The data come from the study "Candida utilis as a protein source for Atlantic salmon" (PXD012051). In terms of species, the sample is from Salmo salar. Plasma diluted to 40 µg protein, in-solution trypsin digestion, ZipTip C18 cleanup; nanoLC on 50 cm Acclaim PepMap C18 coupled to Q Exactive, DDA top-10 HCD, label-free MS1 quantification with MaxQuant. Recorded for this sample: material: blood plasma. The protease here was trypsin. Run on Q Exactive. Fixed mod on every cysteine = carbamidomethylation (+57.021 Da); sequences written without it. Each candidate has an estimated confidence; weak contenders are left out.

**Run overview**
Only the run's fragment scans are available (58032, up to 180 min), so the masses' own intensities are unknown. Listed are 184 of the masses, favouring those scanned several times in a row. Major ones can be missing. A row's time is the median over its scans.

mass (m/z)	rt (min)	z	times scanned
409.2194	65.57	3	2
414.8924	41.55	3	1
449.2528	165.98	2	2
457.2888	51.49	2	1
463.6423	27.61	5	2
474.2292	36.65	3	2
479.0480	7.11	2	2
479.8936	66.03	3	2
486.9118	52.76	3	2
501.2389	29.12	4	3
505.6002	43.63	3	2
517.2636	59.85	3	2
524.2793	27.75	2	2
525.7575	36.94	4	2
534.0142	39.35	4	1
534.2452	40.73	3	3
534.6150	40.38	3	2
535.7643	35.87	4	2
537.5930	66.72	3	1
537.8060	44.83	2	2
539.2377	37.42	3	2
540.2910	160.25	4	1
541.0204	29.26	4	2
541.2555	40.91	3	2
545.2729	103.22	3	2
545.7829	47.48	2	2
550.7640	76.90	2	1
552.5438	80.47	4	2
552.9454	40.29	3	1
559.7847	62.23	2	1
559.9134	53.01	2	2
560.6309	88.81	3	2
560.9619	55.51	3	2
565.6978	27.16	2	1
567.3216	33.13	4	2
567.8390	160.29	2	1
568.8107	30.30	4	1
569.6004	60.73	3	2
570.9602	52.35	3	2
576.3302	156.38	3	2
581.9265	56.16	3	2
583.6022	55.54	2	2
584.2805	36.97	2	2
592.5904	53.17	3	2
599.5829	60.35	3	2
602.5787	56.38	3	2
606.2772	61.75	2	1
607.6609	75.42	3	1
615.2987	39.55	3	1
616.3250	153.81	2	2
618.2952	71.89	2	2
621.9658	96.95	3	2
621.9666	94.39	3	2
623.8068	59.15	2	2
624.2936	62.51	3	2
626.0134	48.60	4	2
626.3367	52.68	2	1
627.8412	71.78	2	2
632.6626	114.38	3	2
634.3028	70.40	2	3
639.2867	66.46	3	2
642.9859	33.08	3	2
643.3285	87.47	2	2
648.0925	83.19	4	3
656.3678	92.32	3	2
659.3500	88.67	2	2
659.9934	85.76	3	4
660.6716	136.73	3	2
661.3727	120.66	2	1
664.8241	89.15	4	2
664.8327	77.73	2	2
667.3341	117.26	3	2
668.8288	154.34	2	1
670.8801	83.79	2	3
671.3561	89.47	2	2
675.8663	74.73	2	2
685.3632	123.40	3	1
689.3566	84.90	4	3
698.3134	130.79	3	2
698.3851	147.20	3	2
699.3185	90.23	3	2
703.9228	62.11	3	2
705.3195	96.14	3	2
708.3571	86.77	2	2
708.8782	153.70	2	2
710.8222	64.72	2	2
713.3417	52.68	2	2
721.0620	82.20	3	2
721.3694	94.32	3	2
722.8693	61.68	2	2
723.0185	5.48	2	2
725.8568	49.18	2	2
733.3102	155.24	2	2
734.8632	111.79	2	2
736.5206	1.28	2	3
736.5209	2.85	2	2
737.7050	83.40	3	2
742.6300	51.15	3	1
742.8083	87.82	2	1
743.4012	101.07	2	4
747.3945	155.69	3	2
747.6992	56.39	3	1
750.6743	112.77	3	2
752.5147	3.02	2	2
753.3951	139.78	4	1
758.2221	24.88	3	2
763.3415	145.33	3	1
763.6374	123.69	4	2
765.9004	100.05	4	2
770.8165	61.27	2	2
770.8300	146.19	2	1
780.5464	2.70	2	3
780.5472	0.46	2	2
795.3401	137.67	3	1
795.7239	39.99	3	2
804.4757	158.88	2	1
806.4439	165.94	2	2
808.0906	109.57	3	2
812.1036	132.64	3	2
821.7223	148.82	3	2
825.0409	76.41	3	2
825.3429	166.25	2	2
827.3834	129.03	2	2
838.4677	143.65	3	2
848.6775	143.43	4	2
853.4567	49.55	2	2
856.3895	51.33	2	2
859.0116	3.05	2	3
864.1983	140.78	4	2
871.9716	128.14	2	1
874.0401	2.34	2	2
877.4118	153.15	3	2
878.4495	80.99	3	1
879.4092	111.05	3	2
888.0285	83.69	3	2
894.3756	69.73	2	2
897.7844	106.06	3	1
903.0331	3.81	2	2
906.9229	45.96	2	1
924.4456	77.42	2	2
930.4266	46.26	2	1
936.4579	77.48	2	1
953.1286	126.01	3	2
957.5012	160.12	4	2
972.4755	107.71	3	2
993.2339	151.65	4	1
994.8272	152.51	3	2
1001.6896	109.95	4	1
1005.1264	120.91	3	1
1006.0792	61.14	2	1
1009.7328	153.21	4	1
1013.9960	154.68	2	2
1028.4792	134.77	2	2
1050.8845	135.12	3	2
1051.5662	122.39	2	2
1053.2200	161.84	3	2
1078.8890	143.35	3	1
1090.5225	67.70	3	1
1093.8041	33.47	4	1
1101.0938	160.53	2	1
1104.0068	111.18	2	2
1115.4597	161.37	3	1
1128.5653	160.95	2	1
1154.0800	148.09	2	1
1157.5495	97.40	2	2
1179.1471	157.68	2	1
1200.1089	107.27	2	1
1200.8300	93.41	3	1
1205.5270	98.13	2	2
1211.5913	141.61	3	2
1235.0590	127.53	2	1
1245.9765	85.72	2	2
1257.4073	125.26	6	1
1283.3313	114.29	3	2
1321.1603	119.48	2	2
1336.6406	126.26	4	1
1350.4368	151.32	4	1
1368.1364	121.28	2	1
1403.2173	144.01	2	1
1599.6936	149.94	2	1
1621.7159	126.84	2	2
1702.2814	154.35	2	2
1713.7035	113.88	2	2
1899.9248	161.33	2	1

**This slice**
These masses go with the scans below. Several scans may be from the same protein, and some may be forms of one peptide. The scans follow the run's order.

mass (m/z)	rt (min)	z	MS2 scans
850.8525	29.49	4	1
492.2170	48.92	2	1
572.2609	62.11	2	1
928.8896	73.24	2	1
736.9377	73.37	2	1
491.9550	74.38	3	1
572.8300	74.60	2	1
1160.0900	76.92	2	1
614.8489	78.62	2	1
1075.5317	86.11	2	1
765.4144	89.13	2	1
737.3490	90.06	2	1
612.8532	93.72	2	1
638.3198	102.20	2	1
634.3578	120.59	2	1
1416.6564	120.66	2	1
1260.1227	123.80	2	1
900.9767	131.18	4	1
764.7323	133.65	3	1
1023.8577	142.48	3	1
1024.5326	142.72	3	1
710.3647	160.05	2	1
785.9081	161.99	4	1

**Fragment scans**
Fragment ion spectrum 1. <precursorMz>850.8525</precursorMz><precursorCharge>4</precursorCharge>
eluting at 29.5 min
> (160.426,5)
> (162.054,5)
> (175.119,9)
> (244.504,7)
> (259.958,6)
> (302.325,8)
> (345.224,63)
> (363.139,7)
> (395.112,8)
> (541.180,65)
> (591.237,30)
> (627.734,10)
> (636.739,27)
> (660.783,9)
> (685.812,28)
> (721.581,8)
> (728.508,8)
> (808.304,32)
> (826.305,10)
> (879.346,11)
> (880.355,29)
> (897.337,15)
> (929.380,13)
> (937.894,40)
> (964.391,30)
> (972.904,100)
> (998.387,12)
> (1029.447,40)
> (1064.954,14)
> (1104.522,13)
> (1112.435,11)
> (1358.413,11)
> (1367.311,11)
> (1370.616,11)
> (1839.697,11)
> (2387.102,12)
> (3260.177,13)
Putative peptide: HCDQPSTATNCAIANGGCDHECQNNKDGLR [90%]
Protein: Vitamin K-dependent protein C (proc, A0A1S3LUK3)
Marked peaks: {"175.119": "y1 +R", "345.224": "y3 +GL", "1104.522": "y9", "1370.616": "y11 +HE", "685.812": "y11^2", "880.355": "y15^2", "972.904": "y17^2 +AN", "1029.447": "y18^2 +I", "1064.954": "y19^2 +A", "541.180": "b4", "363.139": "b6^2 +PS", "826.305": "b7 +T", "897.337": "b8 +A", "998.387": "b9 +T", "1112.435": "b10 +N", "636.739": "b11^2 +C", "964.391": "y17-NH3^2", "395.112": "b3-H2O", "808.304": "b7-H2O", "879.346": "b8-H2O", "627.734": "b11-H2O^2"}

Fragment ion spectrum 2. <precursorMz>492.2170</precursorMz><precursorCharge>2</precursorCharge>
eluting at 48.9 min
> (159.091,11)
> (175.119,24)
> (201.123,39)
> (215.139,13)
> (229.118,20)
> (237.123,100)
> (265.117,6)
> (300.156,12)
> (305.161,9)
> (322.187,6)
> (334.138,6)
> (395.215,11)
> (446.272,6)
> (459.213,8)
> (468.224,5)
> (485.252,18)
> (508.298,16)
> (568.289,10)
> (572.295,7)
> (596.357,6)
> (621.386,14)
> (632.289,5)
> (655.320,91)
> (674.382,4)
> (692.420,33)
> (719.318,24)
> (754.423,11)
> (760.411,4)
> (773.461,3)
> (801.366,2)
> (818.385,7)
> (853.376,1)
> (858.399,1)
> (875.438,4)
Putative peptide: TYSM[Oxidation]YFR [99%]
Protein: EGF-like domain-containing protein (LOC106606371, A0A1S3S0Q1)
Marked peaks: {"175.119": "y1 +R", "322.187": "y2 +F", "485.252": "y3 +Y", "632.289": "y4 +M[Oxidation]", "719.318": "y5 +S", "265.117": "b2 +TY", "305.161": "y2-NH3", "468.224": "y3-NH3", "568.289": "y4-CH4SO", "655.320": "y5-CH4SO", "818.385": "y6-CH4SO", "334.138": "b3-H2O", "237.123": "a2"}

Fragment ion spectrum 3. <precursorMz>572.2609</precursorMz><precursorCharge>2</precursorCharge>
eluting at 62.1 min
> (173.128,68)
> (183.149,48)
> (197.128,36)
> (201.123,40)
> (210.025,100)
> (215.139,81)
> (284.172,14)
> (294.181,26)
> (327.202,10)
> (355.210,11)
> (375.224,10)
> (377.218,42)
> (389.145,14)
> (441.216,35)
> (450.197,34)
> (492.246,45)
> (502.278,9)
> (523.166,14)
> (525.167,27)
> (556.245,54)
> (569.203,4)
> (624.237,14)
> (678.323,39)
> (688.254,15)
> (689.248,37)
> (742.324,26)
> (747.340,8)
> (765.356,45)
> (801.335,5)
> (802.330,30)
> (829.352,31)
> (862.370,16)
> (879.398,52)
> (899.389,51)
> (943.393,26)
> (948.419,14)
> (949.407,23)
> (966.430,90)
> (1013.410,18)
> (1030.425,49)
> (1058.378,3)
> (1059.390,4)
Putative peptide: ISNSWDM[Oxidation]FK [99%]
Protein: EGF-like domain-containing protein (LOC106606371, A0A1S3S0Q1)
Marked peaks: {"294.181": "y2 +FK", "441.216": "y3 +M[Oxidation]", "556.245": "y4 +D", "742.324": "y5 +W", "829.352": "y6 +S", "943.393": "y7 +N", "1030.425": "y8 +S", "201.123": "b2 +IS", "377.218": "y3-CH4SO", "492.246": "y4-CH4SO", "678.323": "y5-CH4SO", "765.356": "y6-CH4SO", "879.398": "y7-CH4SO", "966.430": "y8-CH4SO", "1013.410": "y8-NH3", "173.128": "a2", "389.145": "int. SWD"}

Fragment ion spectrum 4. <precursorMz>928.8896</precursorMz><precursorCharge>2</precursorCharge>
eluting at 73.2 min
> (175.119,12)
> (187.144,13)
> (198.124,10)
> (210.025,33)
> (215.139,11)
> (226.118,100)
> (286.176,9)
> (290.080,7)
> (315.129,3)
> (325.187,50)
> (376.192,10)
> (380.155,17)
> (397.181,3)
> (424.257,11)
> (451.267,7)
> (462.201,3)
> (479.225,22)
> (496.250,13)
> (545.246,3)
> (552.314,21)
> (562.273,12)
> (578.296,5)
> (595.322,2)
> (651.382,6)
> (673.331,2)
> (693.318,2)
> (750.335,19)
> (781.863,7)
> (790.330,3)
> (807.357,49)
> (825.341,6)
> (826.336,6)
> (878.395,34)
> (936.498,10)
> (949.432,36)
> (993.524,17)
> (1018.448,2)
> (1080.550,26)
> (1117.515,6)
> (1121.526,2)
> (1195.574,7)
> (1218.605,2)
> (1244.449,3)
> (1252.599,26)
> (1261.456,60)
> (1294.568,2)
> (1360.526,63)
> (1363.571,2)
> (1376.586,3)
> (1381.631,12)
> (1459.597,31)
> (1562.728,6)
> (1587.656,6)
Putative peptide: EDACEGDSGGPMVTLYR [99%]
Protein: Vitamin K-dependent protein C (proc, A0A1S3LUK3)
Marked peaks: {"175.119": "y1 +R", "451.267": "y3 +LY", "552.314": "y4 +T", "651.382": "y5 +V", "936.498": "y8 +GPM", "993.524": "y9 +G", "1080.550": "y10 +S", "1195.574": "y11 +D", "1252.599": "y12 +G", "1381.631": "y13 +E"}

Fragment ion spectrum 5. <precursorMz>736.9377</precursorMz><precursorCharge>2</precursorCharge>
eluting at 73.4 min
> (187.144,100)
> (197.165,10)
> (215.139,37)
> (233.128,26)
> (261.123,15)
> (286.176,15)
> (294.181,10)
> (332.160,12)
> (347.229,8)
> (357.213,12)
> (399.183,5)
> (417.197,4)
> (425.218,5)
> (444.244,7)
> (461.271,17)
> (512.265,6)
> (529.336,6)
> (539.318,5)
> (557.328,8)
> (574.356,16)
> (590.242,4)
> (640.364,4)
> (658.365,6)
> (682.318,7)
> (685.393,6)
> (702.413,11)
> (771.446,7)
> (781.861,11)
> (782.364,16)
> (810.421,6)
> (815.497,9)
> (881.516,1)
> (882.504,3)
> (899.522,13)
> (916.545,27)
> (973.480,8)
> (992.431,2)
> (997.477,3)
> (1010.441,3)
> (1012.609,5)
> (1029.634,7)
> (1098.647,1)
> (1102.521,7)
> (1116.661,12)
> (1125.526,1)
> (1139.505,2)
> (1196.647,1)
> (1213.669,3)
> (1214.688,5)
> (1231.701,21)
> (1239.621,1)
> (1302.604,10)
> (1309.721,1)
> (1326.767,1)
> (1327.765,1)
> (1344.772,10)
Putative peptide: KLDSITLQINSLK [99%]
Protein: EGF-like domain-containing protein (LOC106606371, A0A1S3S0Q1)
Marked peaks: {"347.229": "y3 +SLK", "461.271": "y4 +N", "574.356": "y5 +I", "702.413": "y6 +Q", "815.497": "y7 +L", "916.545": "y8 +T", "1029.634": "y9 +I", "1116.661": "y10 +S", "1344.772": "y12 +LD", "357.213": "b3 +KLD", "444.244": "b4 +S", "557.328": "b5 +I", "899.522": "b8 +TLQ", "1012.609": "b9 +I", "1213.669": "b11 +NS", "1326.767": "b12 +L", "685.393": "y6-NH3", "1098.647": "y10-H2O", "539.318": "b5-H2O", "640.364": "b6-H2O", "881.516": "b8-H2O", "1196.647": "b11-NH3", "529.336": "a5", "187.144": "int. IT-CO", "215.139": "int. IT", "417.197": "int. DSIT", "1327.765": "b12 isotope"}

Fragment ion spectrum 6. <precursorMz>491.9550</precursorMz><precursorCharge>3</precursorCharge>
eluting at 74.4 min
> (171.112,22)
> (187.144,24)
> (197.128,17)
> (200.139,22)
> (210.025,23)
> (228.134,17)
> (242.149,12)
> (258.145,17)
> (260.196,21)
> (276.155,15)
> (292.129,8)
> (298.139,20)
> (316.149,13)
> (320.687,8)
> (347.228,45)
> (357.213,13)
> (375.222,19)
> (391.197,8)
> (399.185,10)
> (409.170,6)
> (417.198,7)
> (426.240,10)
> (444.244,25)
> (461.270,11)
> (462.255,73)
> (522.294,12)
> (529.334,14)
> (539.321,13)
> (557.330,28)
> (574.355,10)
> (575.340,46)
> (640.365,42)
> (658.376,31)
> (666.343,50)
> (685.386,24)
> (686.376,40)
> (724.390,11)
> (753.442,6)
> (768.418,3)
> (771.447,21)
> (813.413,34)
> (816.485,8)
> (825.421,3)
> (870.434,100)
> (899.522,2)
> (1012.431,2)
Against scan 5, this peptide measures about 0.98 Da heavier. The peaks in common include that scan's b3, b4, b5, b8 and y3. Shifted by that mass: scan 5's y4 to 462.255, y5 to 575.340, y7 to 816.485.
Putative peptide: KLDSITLQIN[Deamidated]SLK [99%]
Protein: EGF-like domain-containing protein (LOC106606371, A0A1S3S0Q1)
Marked peaks: {"260.196": "y2 +LK", "347.228": "y3 +S", "462.255": "y4 +N[Deamidated]", "575.340": "y5 +I", "816.485": "y7 +LQ", "357.213": "b3 +KLD", "444.244": "b4 +S", "557.330": "b5 +I", "658.376": "b6 +T", "899.522": "b8 +LQ", "685.386": "y6-H2O", "686.376": "y6-NH3", "539.321": "b5-H2O", "640.365": "b6-H2O", "320.687": "b6-H2O^2", "753.442": "b7-H2O", "529.334": "a5", "242.149": "int. LQ", "298.139": "int. LDS-H2O", "316.149": "int. LDS", "417.198": "int. DSIT"}

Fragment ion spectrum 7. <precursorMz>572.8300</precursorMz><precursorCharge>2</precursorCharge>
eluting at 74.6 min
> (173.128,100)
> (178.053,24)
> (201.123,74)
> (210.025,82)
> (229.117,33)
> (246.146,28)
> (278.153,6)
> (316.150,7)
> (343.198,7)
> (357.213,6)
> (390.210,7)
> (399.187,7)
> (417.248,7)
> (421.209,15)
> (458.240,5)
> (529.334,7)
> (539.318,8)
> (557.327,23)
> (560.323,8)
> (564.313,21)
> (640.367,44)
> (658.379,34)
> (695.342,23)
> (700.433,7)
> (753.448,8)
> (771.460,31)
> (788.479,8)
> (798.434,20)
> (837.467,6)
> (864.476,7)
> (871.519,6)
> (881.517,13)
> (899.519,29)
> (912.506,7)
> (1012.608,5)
Relative to scan 5, this peptide measures about 328.22 Da lighter. The peaks in common include scan 5's b3, b5, b8 and b9. Moved by the same mass: that scan's y5 to 246.146 (y2 here).
Putative peptide: KLDSITLQIN [99%]
Protein: EGF-like domain-containing protein (LOC106606371, A0A1S3S0Q1)
Marked peaks: {"246.146": "y2 +IN", "357.213": "b3 +KLD", "557.327": "b5 +SI", "658.379": "b6 +T", "771.460": "b7 +L", "899.519": "b8 +Q", "1012.608": "b9 +I", "229.117": "y2-NH3", "539.318": "b5-H2O", "640.367": "b6-H2O", "753.448": "b7-H2O", "881.517": "b8-H2O", "529.334": "a5", "871.519": "a8", "564.313": "precursor-NH3^2", "316.150": "int. LDS", "343.198": "int. TLQ"}

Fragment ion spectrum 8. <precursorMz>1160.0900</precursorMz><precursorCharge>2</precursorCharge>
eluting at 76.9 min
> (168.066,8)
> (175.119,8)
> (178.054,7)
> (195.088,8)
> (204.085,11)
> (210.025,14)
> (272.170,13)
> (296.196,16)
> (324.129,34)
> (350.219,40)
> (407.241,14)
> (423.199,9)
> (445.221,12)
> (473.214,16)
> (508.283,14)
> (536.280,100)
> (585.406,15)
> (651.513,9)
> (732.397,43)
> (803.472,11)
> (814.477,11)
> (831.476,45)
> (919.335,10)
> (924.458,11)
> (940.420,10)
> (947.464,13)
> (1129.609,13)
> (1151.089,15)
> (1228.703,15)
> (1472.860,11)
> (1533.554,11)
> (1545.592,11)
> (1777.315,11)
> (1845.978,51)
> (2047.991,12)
Putative peptide: TFSHPNYDKVTVDNDIALLR as its M+1 isotope [90%]
Protein: Vitamin K-dependent protein C (proc, A0A1S3LUK3)
Marked peaks: {"175.119": "y1 +R", "585.406": "y5", "814.477": "y7 +ND", "1129.609": "y10 +TVD", "1228.703": "y11 +V", "1845.978": "y16", "473.214": "b4", "445.221": "a4", "1151.089": "precursor-NH3^2"}

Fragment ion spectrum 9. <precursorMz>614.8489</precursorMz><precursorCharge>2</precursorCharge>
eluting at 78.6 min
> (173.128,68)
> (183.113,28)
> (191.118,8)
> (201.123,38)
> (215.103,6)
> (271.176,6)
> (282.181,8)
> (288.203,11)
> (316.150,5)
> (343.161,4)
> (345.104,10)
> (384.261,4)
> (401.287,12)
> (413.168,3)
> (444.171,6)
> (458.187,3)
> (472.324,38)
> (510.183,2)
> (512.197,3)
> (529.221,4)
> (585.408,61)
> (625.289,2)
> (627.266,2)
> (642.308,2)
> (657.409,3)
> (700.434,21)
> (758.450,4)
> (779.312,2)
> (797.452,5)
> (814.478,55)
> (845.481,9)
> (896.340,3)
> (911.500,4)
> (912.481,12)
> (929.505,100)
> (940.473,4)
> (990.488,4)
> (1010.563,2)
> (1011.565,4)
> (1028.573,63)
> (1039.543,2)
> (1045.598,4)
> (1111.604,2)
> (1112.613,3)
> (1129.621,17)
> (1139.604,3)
Putative peptide: VTVDNDIALLR [99%]
Protein: Vitamin K-dependent protein C (proc, A0A1S3LUK3)
Marked peaks: {"288.203": "y2 +LR", "401.287": "y3 +L", "472.324": "y4 +A", "585.408": "y5 +I", "700.434": "y6 +D", "814.478": "y7 +N", "929.505": "y8 +D", "1028.573": "y9 +V", "1129.621": "y10 +T", "201.123": "b2 +VT", "271.176": "y2-NH3", "384.261": "y3-NH3", "797.452": "y7-NH3", "911.500": "y8-H2O", "912.481": "y8-NH3", "1010.563": "y9-H2O", "1111.604": "y10-H2O", "183.113": "b2-H2O", "282.181": "b3-H2O", "627.266": "b6-NH3", "173.128": "a2", "215.103": "int. VD", "316.150": "int. TVD", "343.161": "int. NDI", "345.104": "int. DND", "444.171": "int. VDND", "458.187": "int. DNDI"}

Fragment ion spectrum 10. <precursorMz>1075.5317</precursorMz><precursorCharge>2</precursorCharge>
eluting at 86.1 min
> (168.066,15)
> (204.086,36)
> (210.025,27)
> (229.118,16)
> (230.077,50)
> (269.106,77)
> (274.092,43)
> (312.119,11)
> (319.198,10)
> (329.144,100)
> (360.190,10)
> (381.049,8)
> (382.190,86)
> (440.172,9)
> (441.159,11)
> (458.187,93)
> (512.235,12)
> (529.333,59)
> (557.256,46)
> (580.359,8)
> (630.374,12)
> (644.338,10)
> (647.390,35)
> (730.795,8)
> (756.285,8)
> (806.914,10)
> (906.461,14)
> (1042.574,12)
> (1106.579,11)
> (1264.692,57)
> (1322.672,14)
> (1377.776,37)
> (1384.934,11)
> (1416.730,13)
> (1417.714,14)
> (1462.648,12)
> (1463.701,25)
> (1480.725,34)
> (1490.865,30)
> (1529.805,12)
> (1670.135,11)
Putative peptide: NDVEVIGTSESLEM[Oxidation]TPLATK [99%]
Protein: EGF-like domain-containing protein (LOC106606371, A0A1S3S0Q1)
Marked peaks: {"319.198": "y3 +ATK", "529.333": "y5 +PL", "630.374": "y6 +T", "906.461": "y8 +EM[Oxidation]", "1106.579": "y10 +SL", "1480.725": "y14", "230.077": "b2 +ND", "329.144": "b3 +V", "458.187": "b4 +E", "557.256": "b5 +V", "1042.574": "y10-CH4SO", "1463.701": "y14-NH3", "1529.805": "y15-CH4SO", "312.119": "b3-NH3", "440.172": "b4-H2O", "441.159": "b4-NH3", "229.118": "int. VE"}

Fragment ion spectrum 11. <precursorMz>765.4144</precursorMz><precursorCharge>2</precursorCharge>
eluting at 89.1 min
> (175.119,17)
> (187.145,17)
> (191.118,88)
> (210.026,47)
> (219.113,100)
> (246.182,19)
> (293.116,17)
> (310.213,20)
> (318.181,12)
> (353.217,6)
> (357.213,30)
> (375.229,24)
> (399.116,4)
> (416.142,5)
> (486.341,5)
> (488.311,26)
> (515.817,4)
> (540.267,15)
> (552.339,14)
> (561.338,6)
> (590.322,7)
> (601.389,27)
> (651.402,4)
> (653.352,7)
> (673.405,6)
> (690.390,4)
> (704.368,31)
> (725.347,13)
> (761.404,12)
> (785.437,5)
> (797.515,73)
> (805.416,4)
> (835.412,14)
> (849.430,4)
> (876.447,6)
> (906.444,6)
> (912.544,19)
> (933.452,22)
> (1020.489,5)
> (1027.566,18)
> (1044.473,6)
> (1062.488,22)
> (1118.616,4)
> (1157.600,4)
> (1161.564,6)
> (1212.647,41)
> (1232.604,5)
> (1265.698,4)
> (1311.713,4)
Putative peptide: AFVGQDDPVLIEVK [99%]
Protein: EGF-like domain-containing protein (LOC106606371, A0A1S3S0Q1)
Marked peaks: {"246.182": "y2 +VK", "375.229": "y3 +E", "488.311": "y4 +I", "601.389": "y5 +L", "797.515": "y7 +PV", "912.544": "y8 +D", "1027.566": "y9 +D", "1212.647": "y11 +GQ", "1311.713": "y12 +V", "219.113": "b2 +AF", "318.181": "b3 +V", "357.213": "y3-H2O", "191.118": "a2", "310.213": "int. PVL", "416.142": "int. GQDD", "552.339": "int. PVLIE"}

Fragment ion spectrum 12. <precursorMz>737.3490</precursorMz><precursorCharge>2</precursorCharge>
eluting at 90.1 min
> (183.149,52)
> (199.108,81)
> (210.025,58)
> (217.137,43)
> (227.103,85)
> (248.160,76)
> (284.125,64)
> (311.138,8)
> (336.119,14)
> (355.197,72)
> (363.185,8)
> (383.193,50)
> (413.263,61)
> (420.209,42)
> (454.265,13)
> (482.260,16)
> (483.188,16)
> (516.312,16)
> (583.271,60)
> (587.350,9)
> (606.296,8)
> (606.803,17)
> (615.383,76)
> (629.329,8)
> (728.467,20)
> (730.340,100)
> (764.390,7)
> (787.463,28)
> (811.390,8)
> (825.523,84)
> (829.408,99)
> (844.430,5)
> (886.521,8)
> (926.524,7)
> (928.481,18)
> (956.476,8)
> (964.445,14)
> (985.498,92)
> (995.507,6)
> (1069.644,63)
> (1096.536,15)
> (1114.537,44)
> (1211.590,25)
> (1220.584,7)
Putative peptide: FDPEGVVFYGDTK [99%]
Protein: Sex hormone-binding globulin (shbg, A0A1S3N6W1)
Marked peaks: {"248.160": "y2 +TK", "363.185": "y3 +D", "420.209": "y4 +G", "583.271": "y5 +Y", "730.340": "y6 +F", "829.408": "y7 +V", "928.481": "y8 +V", "985.498": "y9 +G", "1114.537": "y10 +E", "1211.590": "y11 +P", "606.296": "y11^2", "811.390": "y7-H2O", "1096.536": "y10-H2O", "284.125": "int. PEG", "336.119": "int. YGD", "383.193": "int. PEGV", "482.260": "int. PEGVV", "483.188": "int. FYGD", "629.329": "int. PEGVVF"}

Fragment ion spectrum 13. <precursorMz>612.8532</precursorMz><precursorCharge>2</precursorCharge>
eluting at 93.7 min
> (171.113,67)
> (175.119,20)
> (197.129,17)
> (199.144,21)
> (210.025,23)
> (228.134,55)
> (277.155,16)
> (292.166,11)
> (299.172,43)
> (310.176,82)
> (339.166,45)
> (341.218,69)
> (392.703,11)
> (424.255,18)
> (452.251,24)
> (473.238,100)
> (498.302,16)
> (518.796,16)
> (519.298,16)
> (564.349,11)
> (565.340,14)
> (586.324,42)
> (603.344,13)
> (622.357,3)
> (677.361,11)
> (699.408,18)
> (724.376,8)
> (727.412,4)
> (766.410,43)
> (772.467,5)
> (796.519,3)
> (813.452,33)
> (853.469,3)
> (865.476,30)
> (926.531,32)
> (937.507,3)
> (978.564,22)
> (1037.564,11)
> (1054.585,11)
Putative peptide: GLQLNLIYYK [99%]
Protein: EGF-like domain-containing protein (LOC106606371, A0A1S3S0Q1)
Marked peaks: {"310.176": "y2 +YK", "473.238": "y3 +Y", "586.324": "y4 +I", "699.408": "y5 +L", "813.452": "y6 +N", "926.531": "y7 +L", "1054.585": "y8 +Q", "171.113": "b2 +GL", "299.172": "b3 +Q", "292.166": "y2-H2O", "1037.564": "y8-NH3", "622.357": "b6-NH3", "228.134": "int. LN", "277.155": "int. IY", "341.218": "int. LNL"}

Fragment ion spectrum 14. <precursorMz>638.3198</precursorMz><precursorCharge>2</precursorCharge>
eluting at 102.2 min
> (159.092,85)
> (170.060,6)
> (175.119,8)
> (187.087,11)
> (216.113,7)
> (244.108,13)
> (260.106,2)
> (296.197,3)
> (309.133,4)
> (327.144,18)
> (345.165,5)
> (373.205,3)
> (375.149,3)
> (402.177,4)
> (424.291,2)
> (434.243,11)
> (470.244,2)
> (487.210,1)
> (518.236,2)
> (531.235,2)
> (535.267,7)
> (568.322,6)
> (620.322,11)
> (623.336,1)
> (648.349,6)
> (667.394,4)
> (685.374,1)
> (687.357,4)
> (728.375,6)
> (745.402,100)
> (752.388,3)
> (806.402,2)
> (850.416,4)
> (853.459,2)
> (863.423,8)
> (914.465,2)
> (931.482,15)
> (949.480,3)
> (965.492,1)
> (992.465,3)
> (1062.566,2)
Putative peptide: GTWWPLMQTR [98%]
Protein: Sex hormone-binding globulin (shbg, A0A1S3N6W1)
Marked peaks: {"175.119": "y1 +R", "535.267": "y4 +MQT", "648.349": "y5 +L", "745.402": "y6 +P", "373.205": "y6^2", "931.482": "y7 +W", "531.235": "b4", "518.236": "y4-NH3", "728.375": "y6-NH3", "327.144": "b3-H2O", "260.106": "int. MQ", "470.244": "int. PLMQ", "159.092": "immonium W"}

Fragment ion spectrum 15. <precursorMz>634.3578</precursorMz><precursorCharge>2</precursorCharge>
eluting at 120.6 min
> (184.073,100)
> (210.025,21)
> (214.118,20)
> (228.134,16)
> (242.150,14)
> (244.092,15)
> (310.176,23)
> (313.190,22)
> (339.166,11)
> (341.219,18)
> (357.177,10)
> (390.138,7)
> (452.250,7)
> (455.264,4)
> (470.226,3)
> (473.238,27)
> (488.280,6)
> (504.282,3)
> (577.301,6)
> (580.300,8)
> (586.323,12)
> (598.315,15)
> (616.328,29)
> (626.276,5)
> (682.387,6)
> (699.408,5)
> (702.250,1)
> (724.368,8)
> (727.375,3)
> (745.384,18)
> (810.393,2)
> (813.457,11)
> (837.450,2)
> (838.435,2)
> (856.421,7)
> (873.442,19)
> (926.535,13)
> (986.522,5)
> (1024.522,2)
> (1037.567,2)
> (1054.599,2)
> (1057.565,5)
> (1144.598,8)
Compared with scan 13, the neutral mass is about 43.01 Da heavier. Shared peaks include scan 13's y2, y3, y4, y5, y6, y7 and y8. Moved by the same mass: that scan's b2 to 214.118.
Putative peptide: [Carbamyl]-GLQLNLIYYK [85%]
Protein: EGF-like domain-containing protein (LOC106606371, A0A1S3S0Q1)
Marked peaks: {"310.176": "y2 +YK", "473.238": "y3 +Y", "586.323": "y4 +I", "699.408": "y5 +L", "813.457": "y6 +N", "926.535": "y7 +L", "1054.599": "y8 +Q", "214.118": "b2 +[Carbamyl]-GL", "455.264": "b4 +QL", "682.387": "b6 +NL", "1037.567": "y8-NH3", "341.219": "int. LNL", "504.282": "int. NLIY"}

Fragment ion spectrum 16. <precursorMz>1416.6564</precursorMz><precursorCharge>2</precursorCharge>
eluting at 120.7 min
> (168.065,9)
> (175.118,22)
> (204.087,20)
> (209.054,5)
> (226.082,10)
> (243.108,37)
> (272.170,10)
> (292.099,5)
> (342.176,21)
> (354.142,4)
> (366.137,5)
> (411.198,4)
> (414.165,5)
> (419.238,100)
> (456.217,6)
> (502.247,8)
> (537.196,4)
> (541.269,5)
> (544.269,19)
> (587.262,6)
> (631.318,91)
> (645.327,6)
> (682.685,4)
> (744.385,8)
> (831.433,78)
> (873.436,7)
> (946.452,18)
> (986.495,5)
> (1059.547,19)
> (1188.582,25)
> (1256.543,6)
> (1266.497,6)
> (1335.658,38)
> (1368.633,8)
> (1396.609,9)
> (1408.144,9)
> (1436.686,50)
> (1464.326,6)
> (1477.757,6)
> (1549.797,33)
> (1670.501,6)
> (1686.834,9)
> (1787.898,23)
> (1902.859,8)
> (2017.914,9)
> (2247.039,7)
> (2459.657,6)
Putative peptide: NQVNMDIDDTHLTFEIDSIPDFPR [99%]
Protein: Sex hormone-binding globulin (shbg, A0A1S3N6W1)
Marked peaks: {"175.118": "y1 +R", "272.170": "y2 +P", "419.238": "y3 +F", "631.318": "y5 +PD", "831.433": "y7 +SI", "946.452": "y8 +D", "1059.547": "y9 +I", "1188.582": "y10 +E", "1335.658": "y11 +F", "1436.686": "y12 +T", "1549.797": "y13 +L", "1686.834": "y14 +H", "1787.898": "y15 +T", "2017.914": "y17 +DD", "243.108": "b2 +NQ", "342.176": "b3 +V", "456.217": "b4 +N", "587.262": "b5 +M", "1396.609": "b12", "226.082": "b2-NH3", "1266.497": "b11-NH3", "1408.144": "precursor-NH3^2", "354.142": "int. DTH"}

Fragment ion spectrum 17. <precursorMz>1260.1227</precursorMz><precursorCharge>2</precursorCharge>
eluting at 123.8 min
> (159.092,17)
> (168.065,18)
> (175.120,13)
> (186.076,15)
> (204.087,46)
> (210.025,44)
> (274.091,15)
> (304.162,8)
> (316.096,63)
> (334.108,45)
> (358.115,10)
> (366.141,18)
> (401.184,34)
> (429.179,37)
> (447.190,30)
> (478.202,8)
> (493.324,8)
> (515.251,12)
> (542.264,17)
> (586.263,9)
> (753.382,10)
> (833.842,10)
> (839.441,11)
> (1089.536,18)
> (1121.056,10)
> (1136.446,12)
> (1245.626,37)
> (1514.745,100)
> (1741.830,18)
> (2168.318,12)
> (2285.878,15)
Putative peptide: EGM[Oxidation]ILAFGGLPGDGVSYSSIEYLK [90%]
Protein: Sex hormone-binding globulin (shbg, A0A1S3N6W1)
Marked peaks: {"839.441": "y7", "1089.536": "y9 +SY", "1245.626": "y11 +GV", "1514.745": "y14 +PGD", "1741.830": "y17 +GGL", "334.108": "b3 +EGM[Oxidation]", "447.190": "b4 +I", "316.096": "b3-H2O", "429.179": "b4-H2O", "542.264": "b5-H2O"}

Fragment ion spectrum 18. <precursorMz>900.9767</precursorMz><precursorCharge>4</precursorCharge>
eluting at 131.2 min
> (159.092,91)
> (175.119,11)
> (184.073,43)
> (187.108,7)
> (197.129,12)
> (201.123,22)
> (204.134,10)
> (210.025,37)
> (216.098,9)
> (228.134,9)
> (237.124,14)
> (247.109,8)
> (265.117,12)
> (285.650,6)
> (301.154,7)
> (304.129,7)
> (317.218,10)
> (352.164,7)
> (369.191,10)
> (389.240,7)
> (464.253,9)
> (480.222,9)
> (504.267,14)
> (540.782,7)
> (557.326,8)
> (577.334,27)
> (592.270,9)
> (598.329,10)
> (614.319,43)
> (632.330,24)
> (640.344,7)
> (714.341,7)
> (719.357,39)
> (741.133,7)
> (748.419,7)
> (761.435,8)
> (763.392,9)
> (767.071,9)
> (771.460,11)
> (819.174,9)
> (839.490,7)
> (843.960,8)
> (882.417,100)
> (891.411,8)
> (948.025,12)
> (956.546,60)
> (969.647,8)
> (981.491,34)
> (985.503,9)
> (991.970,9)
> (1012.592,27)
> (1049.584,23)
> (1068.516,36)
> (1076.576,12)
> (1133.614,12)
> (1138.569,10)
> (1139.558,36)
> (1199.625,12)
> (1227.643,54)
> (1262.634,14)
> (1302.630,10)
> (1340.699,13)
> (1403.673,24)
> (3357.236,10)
Putative peptide: KLDSITLQINSLKTEVQWVTYASVYSQDELK as its M+1 isotope [99%]
Protein: EGF-like domain-containing protein (LOC106606371, A0A1S3S0Q1)
Marked peaks: {"389.240": "y3 +ELK", "504.267": "y4 +D", "632.330": "y5 +Q", "719.357": "y6 +S", "882.417": "y7 +Y", "981.491": "y8 +V", "1068.516": "y9 +S", "1139.558": "y10 +A", "1302.630": "y11 +Y", "1403.673": "y12 +T", "557.326": "b5", "771.460": "b7 +TL", "1012.592": "b9 +QI", "956.546": "b17^2", "1049.584": "b18^2 +W", "614.319": "y5-H2O", "598.329": "b11-H2O^2", "948.025": "b17-NH3^2", "187.108": "int. SV", "201.123": "int. SI", "216.098": "int. SQ", "228.134": "int. IN", "237.124": "int. TY-CO", "247.109": "int. TY-H2O", "265.117": "int. TY", "159.092": "immonium W"}

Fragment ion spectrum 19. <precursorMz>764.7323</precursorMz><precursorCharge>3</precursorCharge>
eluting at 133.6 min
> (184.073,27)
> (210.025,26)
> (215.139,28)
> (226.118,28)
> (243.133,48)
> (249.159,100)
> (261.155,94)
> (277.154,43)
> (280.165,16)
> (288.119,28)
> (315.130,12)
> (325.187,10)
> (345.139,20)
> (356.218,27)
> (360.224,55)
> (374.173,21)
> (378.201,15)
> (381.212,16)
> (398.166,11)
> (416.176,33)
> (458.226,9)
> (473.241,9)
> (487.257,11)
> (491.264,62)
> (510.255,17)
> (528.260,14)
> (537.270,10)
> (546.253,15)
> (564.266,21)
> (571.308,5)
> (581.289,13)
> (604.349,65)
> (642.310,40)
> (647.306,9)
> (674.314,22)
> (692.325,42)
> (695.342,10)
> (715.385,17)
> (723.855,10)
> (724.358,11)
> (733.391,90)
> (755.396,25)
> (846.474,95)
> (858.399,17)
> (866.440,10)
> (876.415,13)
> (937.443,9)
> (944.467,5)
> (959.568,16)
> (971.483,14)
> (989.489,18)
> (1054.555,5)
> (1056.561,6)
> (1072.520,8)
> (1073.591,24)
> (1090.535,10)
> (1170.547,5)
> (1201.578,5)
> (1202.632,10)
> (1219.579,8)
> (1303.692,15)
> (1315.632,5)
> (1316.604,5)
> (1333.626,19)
Putative peptide: YLTGEQPSLTENLLELMVNK [99%]
Protein: EGF-like domain-containing protein (LOC106606371, A0A1S3S0Q1)
Marked peaks: {"261.155": "y2 +NK", "360.224": "y3 +V", "491.264": "y4 +M", "604.349": "y5 +L", "733.391": "y6 +E", "846.474": "y7 +L", "1073.591": "y9 +NL", "1202.632": "y10 +E", "1303.692": "y11 +T", "277.154": "b2 +YL", "378.201": "b3 +T", "564.266": "b5 +GE", "692.325": "b6 +Q", "876.415": "b8 +PS", "989.489": "b9 +L", "1090.535": "b10 +T", "1219.579": "b11 +E", "1333.626": "b12 +N", "715.385": "y6-H2O", "546.253": "b5-H2O", "674.314": "b6-H2O", "858.399": "b8-H2O", "971.483": "b9-H2O", "1072.520": "b10-H2O", "1201.578": "b11-H2O", "1316.604": "b12-NH3", "249.159": "a2", "215.139": "int. LT", "226.118": "int. QP", "243.133": "int. LE", "288.119": "int. TGE", "315.130": "int. GEQ", "345.139": "int. TEN", "356.218": "int. LLE", "374.173": "int. ELM", "416.176": "int. TGEQ", "458.226": "int. LTEN", "473.241": "int. ELMV", "487.257": "int. LELM", "642.310": "int. PSLTEN"}

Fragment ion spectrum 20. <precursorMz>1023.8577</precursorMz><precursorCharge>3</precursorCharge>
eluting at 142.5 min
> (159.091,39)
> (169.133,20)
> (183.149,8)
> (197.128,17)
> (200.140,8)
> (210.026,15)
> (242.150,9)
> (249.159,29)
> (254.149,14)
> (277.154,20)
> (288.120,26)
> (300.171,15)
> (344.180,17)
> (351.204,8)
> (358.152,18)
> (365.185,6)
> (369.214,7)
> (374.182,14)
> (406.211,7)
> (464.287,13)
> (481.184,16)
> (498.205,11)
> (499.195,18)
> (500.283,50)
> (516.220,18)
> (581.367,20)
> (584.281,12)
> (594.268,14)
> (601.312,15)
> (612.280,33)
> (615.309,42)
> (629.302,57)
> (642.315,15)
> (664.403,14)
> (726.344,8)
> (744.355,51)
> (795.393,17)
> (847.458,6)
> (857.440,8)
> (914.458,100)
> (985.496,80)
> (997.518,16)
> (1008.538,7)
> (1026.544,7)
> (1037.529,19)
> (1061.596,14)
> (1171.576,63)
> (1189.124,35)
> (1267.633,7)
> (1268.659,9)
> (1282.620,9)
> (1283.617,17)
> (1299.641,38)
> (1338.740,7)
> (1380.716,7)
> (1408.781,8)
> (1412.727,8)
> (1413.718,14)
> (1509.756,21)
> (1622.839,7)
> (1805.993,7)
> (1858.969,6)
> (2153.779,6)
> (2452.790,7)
Putative peptide: YLTGEQPSLTENLLELMVNKFSGEVEK as its M+1 isotope [90%]
Protein: EGF-like domain-containing protein (LOC106606371, A0A1S3S0Q1)
Marked peaks: {"795.393": "y7", "1037.529": "y9 +NK", "1267.633": "y11 +MV", "1380.716": "y12 +L", "1509.756": "y13 +E", "1622.839": "y14 +L", "1189.124": "y21^2", "277.154": "b2 +YL", "249.159": "a2"}

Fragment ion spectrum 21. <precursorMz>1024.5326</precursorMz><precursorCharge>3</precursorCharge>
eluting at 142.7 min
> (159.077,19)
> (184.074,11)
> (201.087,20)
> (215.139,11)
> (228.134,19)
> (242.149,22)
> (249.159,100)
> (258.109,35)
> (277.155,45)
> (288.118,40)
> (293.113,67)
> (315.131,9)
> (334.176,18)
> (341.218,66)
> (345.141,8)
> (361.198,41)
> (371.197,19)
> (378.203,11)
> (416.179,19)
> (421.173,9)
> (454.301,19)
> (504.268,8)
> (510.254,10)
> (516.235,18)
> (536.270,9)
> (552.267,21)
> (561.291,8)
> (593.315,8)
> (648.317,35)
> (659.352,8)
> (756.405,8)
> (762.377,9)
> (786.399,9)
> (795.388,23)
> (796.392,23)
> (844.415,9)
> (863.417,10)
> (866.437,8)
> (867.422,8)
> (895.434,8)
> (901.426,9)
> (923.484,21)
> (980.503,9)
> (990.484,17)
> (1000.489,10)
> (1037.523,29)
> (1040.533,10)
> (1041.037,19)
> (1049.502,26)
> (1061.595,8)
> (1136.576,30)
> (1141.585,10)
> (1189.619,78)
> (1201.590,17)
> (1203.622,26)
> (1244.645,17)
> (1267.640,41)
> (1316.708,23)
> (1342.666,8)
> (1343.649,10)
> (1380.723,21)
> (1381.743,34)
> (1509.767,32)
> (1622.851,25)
Putative peptide: YLTGEQPSLTEN[Deamidated]LLELMVNKFSGEVEK as its M+2 isotope [55%]; or YLTGEQPSLTENLLELMVNKFSGEVEK as its M+3 isotope [35%]
Either deamidation, or the instrument picked a heavier isotope.
Protein: EGF-like domain-containing protein (LOC106606371, A0A1S3S0Q1)
Marked peaks, taking the likeliest candidate: {"504.268": "y4", "561.291": "y5 +G", "648.317": "y6 +S", "795.388": "y7 +F", "923.484": "y8 +K", "1037.523": "y9 +N", "1267.640": "y11 +MV", "1380.723": "y12 +L", "1509.767": "y13 +E", "1622.851": "y14 +L", "1041.037": "y18^2", "1189.619": "y21^2 +PSL", "277.155": "b2 +YL", "378.203": "b3 +T", "510.254": "y9-H2O^2", "1244.645": "y22-H2O^2", "1201.590": "b11-H2O", "249.159": "a2", "159.077": "int. TG", "215.139": "int. LT", "258.109": "int. EQ", "288.118": "int. TGE", "315.131": "int. GEQ", "416.179": "int. TGEQ", "421.173": "int. FSGE", "796.392": "y7 isotope"}

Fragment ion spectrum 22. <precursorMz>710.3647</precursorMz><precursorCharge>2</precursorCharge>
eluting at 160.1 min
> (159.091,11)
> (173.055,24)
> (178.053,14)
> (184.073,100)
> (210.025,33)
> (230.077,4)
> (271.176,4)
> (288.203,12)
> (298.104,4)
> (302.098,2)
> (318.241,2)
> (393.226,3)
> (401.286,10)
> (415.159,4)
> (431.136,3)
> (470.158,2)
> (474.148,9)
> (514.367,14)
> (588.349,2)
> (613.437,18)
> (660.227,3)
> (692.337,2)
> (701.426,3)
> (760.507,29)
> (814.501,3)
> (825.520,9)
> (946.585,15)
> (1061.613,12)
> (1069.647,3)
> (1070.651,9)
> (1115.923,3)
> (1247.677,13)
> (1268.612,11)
Putative peptide: [Carbamyl]-EGEDWFVLILR [90%]
Protein: Sex hormone-binding globulin (shbg, A0A1S3N6W1)
Marked peaks: {"288.203": "y2 +LR", "401.286": "y3 +I", "514.367": "y4 +L", "613.437": "y5 +V", "760.507": "y6 +F", "946.585": "y7 +W", "1061.613": "y8 +D", "1247.677": "y10 +GE", "173.055": "b1 +[Carbamyl]-E", "230.077": "b2 +G", "474.148": "b4 +ED", "660.227": "b5 +W", "271.176": "y2-NH3", "302.098": "int. GED", "159.091": "immonium W"}

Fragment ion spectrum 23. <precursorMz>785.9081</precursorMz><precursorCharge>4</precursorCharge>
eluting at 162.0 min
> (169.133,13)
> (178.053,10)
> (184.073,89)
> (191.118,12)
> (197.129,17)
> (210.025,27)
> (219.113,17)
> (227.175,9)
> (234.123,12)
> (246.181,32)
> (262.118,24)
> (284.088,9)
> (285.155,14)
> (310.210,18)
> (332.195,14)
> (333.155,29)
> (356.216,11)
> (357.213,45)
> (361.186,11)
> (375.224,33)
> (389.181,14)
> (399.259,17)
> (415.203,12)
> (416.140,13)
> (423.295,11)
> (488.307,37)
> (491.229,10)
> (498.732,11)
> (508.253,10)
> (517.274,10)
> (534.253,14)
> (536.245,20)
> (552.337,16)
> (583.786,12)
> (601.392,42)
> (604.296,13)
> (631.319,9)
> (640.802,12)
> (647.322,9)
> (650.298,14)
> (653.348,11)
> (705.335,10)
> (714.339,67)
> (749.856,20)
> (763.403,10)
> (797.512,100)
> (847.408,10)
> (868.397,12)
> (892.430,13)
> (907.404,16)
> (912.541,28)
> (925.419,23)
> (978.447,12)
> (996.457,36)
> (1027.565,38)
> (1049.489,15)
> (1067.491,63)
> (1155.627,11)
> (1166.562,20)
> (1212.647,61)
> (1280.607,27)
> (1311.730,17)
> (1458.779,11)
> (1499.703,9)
Relative to scan 11, this peptide measures about 1610.79 Da heavier. The peaks in common include that scan's y2, y3, y4, y5, y7, y8, y9 and y11.
Putative peptide: YGPAFGGFAGAAVNFALAFVGQDDPVLIEVK [99%]
Protein: EGF-like domain-containing protein (LOC106606371, A0A1S3S0Q1)
Marked peaks: {"246.181": "y2 +VK", "375.224": "y3 +E", "488.307": "y4 +I", "601.392": "y5 +L", "797.512": "y7 +PV", "399.259": "y7^2", "912.541": "y8 +D", "1027.565": "y9 +D", "1155.627": "y10 +Q", "1212.647": "y11 +G", "1458.779": "y13 +FV", "389.181": "b4", "536.245": "b5 +F", "650.298": "b7 +GG", "868.397": "b9 +FA", "925.419": "b10 +G", "996.457": "b11 +A", "1067.491": "b12 +A", "1166.562": "b13 +V", "1280.607": "b14 +N", "357.213": "y3-H2O", "907.404": "b10-H2O", "978.447": "b11-H2O", "1049.489": "b12-H2O", "361.186": "a4", "508.253": "a5", "169.133": "int. PV-CO", "191.118": "int. AF-CO", "197.129": "int. PV", "219.113": "int. AF", "227.175": "int. LI", "234.123": "int. NF-CO", "262.118": "int. NF", "285.155": "int. AVN", "310.210": "int. PVL", "332.195": "int. FAL", "333.155": "int. NFA", "356.216": "int. LIE", "416.140": "int. GQDD", "423.295": "int. PVLI", "552.337": "int. PVLIE"}

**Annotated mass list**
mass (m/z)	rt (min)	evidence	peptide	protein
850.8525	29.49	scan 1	HCDQPSTATNCAIANGGCDHECQNNKDGLR	proc
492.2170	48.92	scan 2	TYSM[Oxidation]YFR	EGF-like domain-containing protein (A0A1S3S0Q1)
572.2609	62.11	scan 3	ISNSWDM[Oxidation]FK	EGF-like domain-containing protein (A0A1S3S0Q1)
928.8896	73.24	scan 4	EDACEGDSGGPMVTLYR	proc
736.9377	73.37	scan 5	KLDSITLQINSLK	EGF-like domain-containing protein (A0A1S3S0Q1)
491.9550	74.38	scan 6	KLDSITLQIN[Deamidated]SLK	EGF-like domain-containing protein (A0A1S3S0Q1)
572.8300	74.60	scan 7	KLDSITLQIN	EGF-like domain-containing protein (A0A1S3S0Q1)
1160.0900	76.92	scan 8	TFSHPNYDKVTVDNDIALLR as its M+1 isotope	proc
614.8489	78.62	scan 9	VTVDNDIALLR	proc
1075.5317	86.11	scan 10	NDVEVIGTSESLEM[Oxidation]TPLATK	EGF-like domain-containing protein (A0A1S3S0Q1)
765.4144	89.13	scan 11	AFVGQDDPVLIEVK	EGF-like domain-containing protein (A0A1S3S0Q1)
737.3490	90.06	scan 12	FDPEGVVFYGDTK	shbg
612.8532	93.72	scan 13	GLQLNLIYYK	EGF-like domain-containing protein (A0A1S3S0Q1)
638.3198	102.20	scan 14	GTWWPLMQTR	shbg
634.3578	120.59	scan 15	[Carbamyl]-GLQLNLIYYK	EGF-like domain-containing protein (A0A1S3S0Q1)
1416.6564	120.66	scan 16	NQVNMDIDDTHLTFEIDSIPDFPR	shbg
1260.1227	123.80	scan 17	EGM[Oxidation]ILAFGGLPGDGVSYSSIEYLK	shbg
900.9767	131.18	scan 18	KLDSITLQINSLKTEVQWVTYASVYSQDELK as its M+1 isotope	EGF-like domain-containing protein (A0A1S3S0Q1)
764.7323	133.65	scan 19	YLTGEQPSLTENLLELMVNK	EGF-like domain-containing protein (A0A1S3S0Q1)
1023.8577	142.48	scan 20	YLTGEQPSLTENLLELMVNKFSGEVEK as its M+1 isotope	EGF-like domain-containing protein (A0A1S3S0Q1)
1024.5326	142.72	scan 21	YLTGEQPSLTEN[Deamidated]LLELMVNKFSGEVEK as its M+2 isotope (uncertain)	EGF-like domain-containing protein (A0A1S3S0Q1)
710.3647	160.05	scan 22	[Carbamyl]-EGEDWFVLILR	shbg
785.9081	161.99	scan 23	YGPAFGGFAGAAVNFALAFVGQDDPVLIEVK	EGF-like domain-containing protein (A0A1S3S0Q1)

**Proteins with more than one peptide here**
- Scans 1, 4, 8 and 9: 4 peptides of Vitamin K-dependent protein C (proc, A0A1S3LUK3). These scans cover residues 118-147, 267-286 and 373-389 of its 429 residues.
- Scans 2, 3, 5, 6, 7, 10, 11, 13, 15, 18, 19, 20, 21 and 23: 11 peptides of EGF-like domain-containing protein (LOC106606371, A0A1S3S0Q1). These scans cover residues 73-103, 112-151, 192-218, 221-227, 233-242 and 283-302 of its 512 residues.
- Scans 12, 14, 16, 17 and 22: 5 peptides of Sex hormone-binding globulin (shbg, A0A1S3N6W1). These scans cover residues 50-59, 77-100, 313-336 and 340-363 of its 397 residues.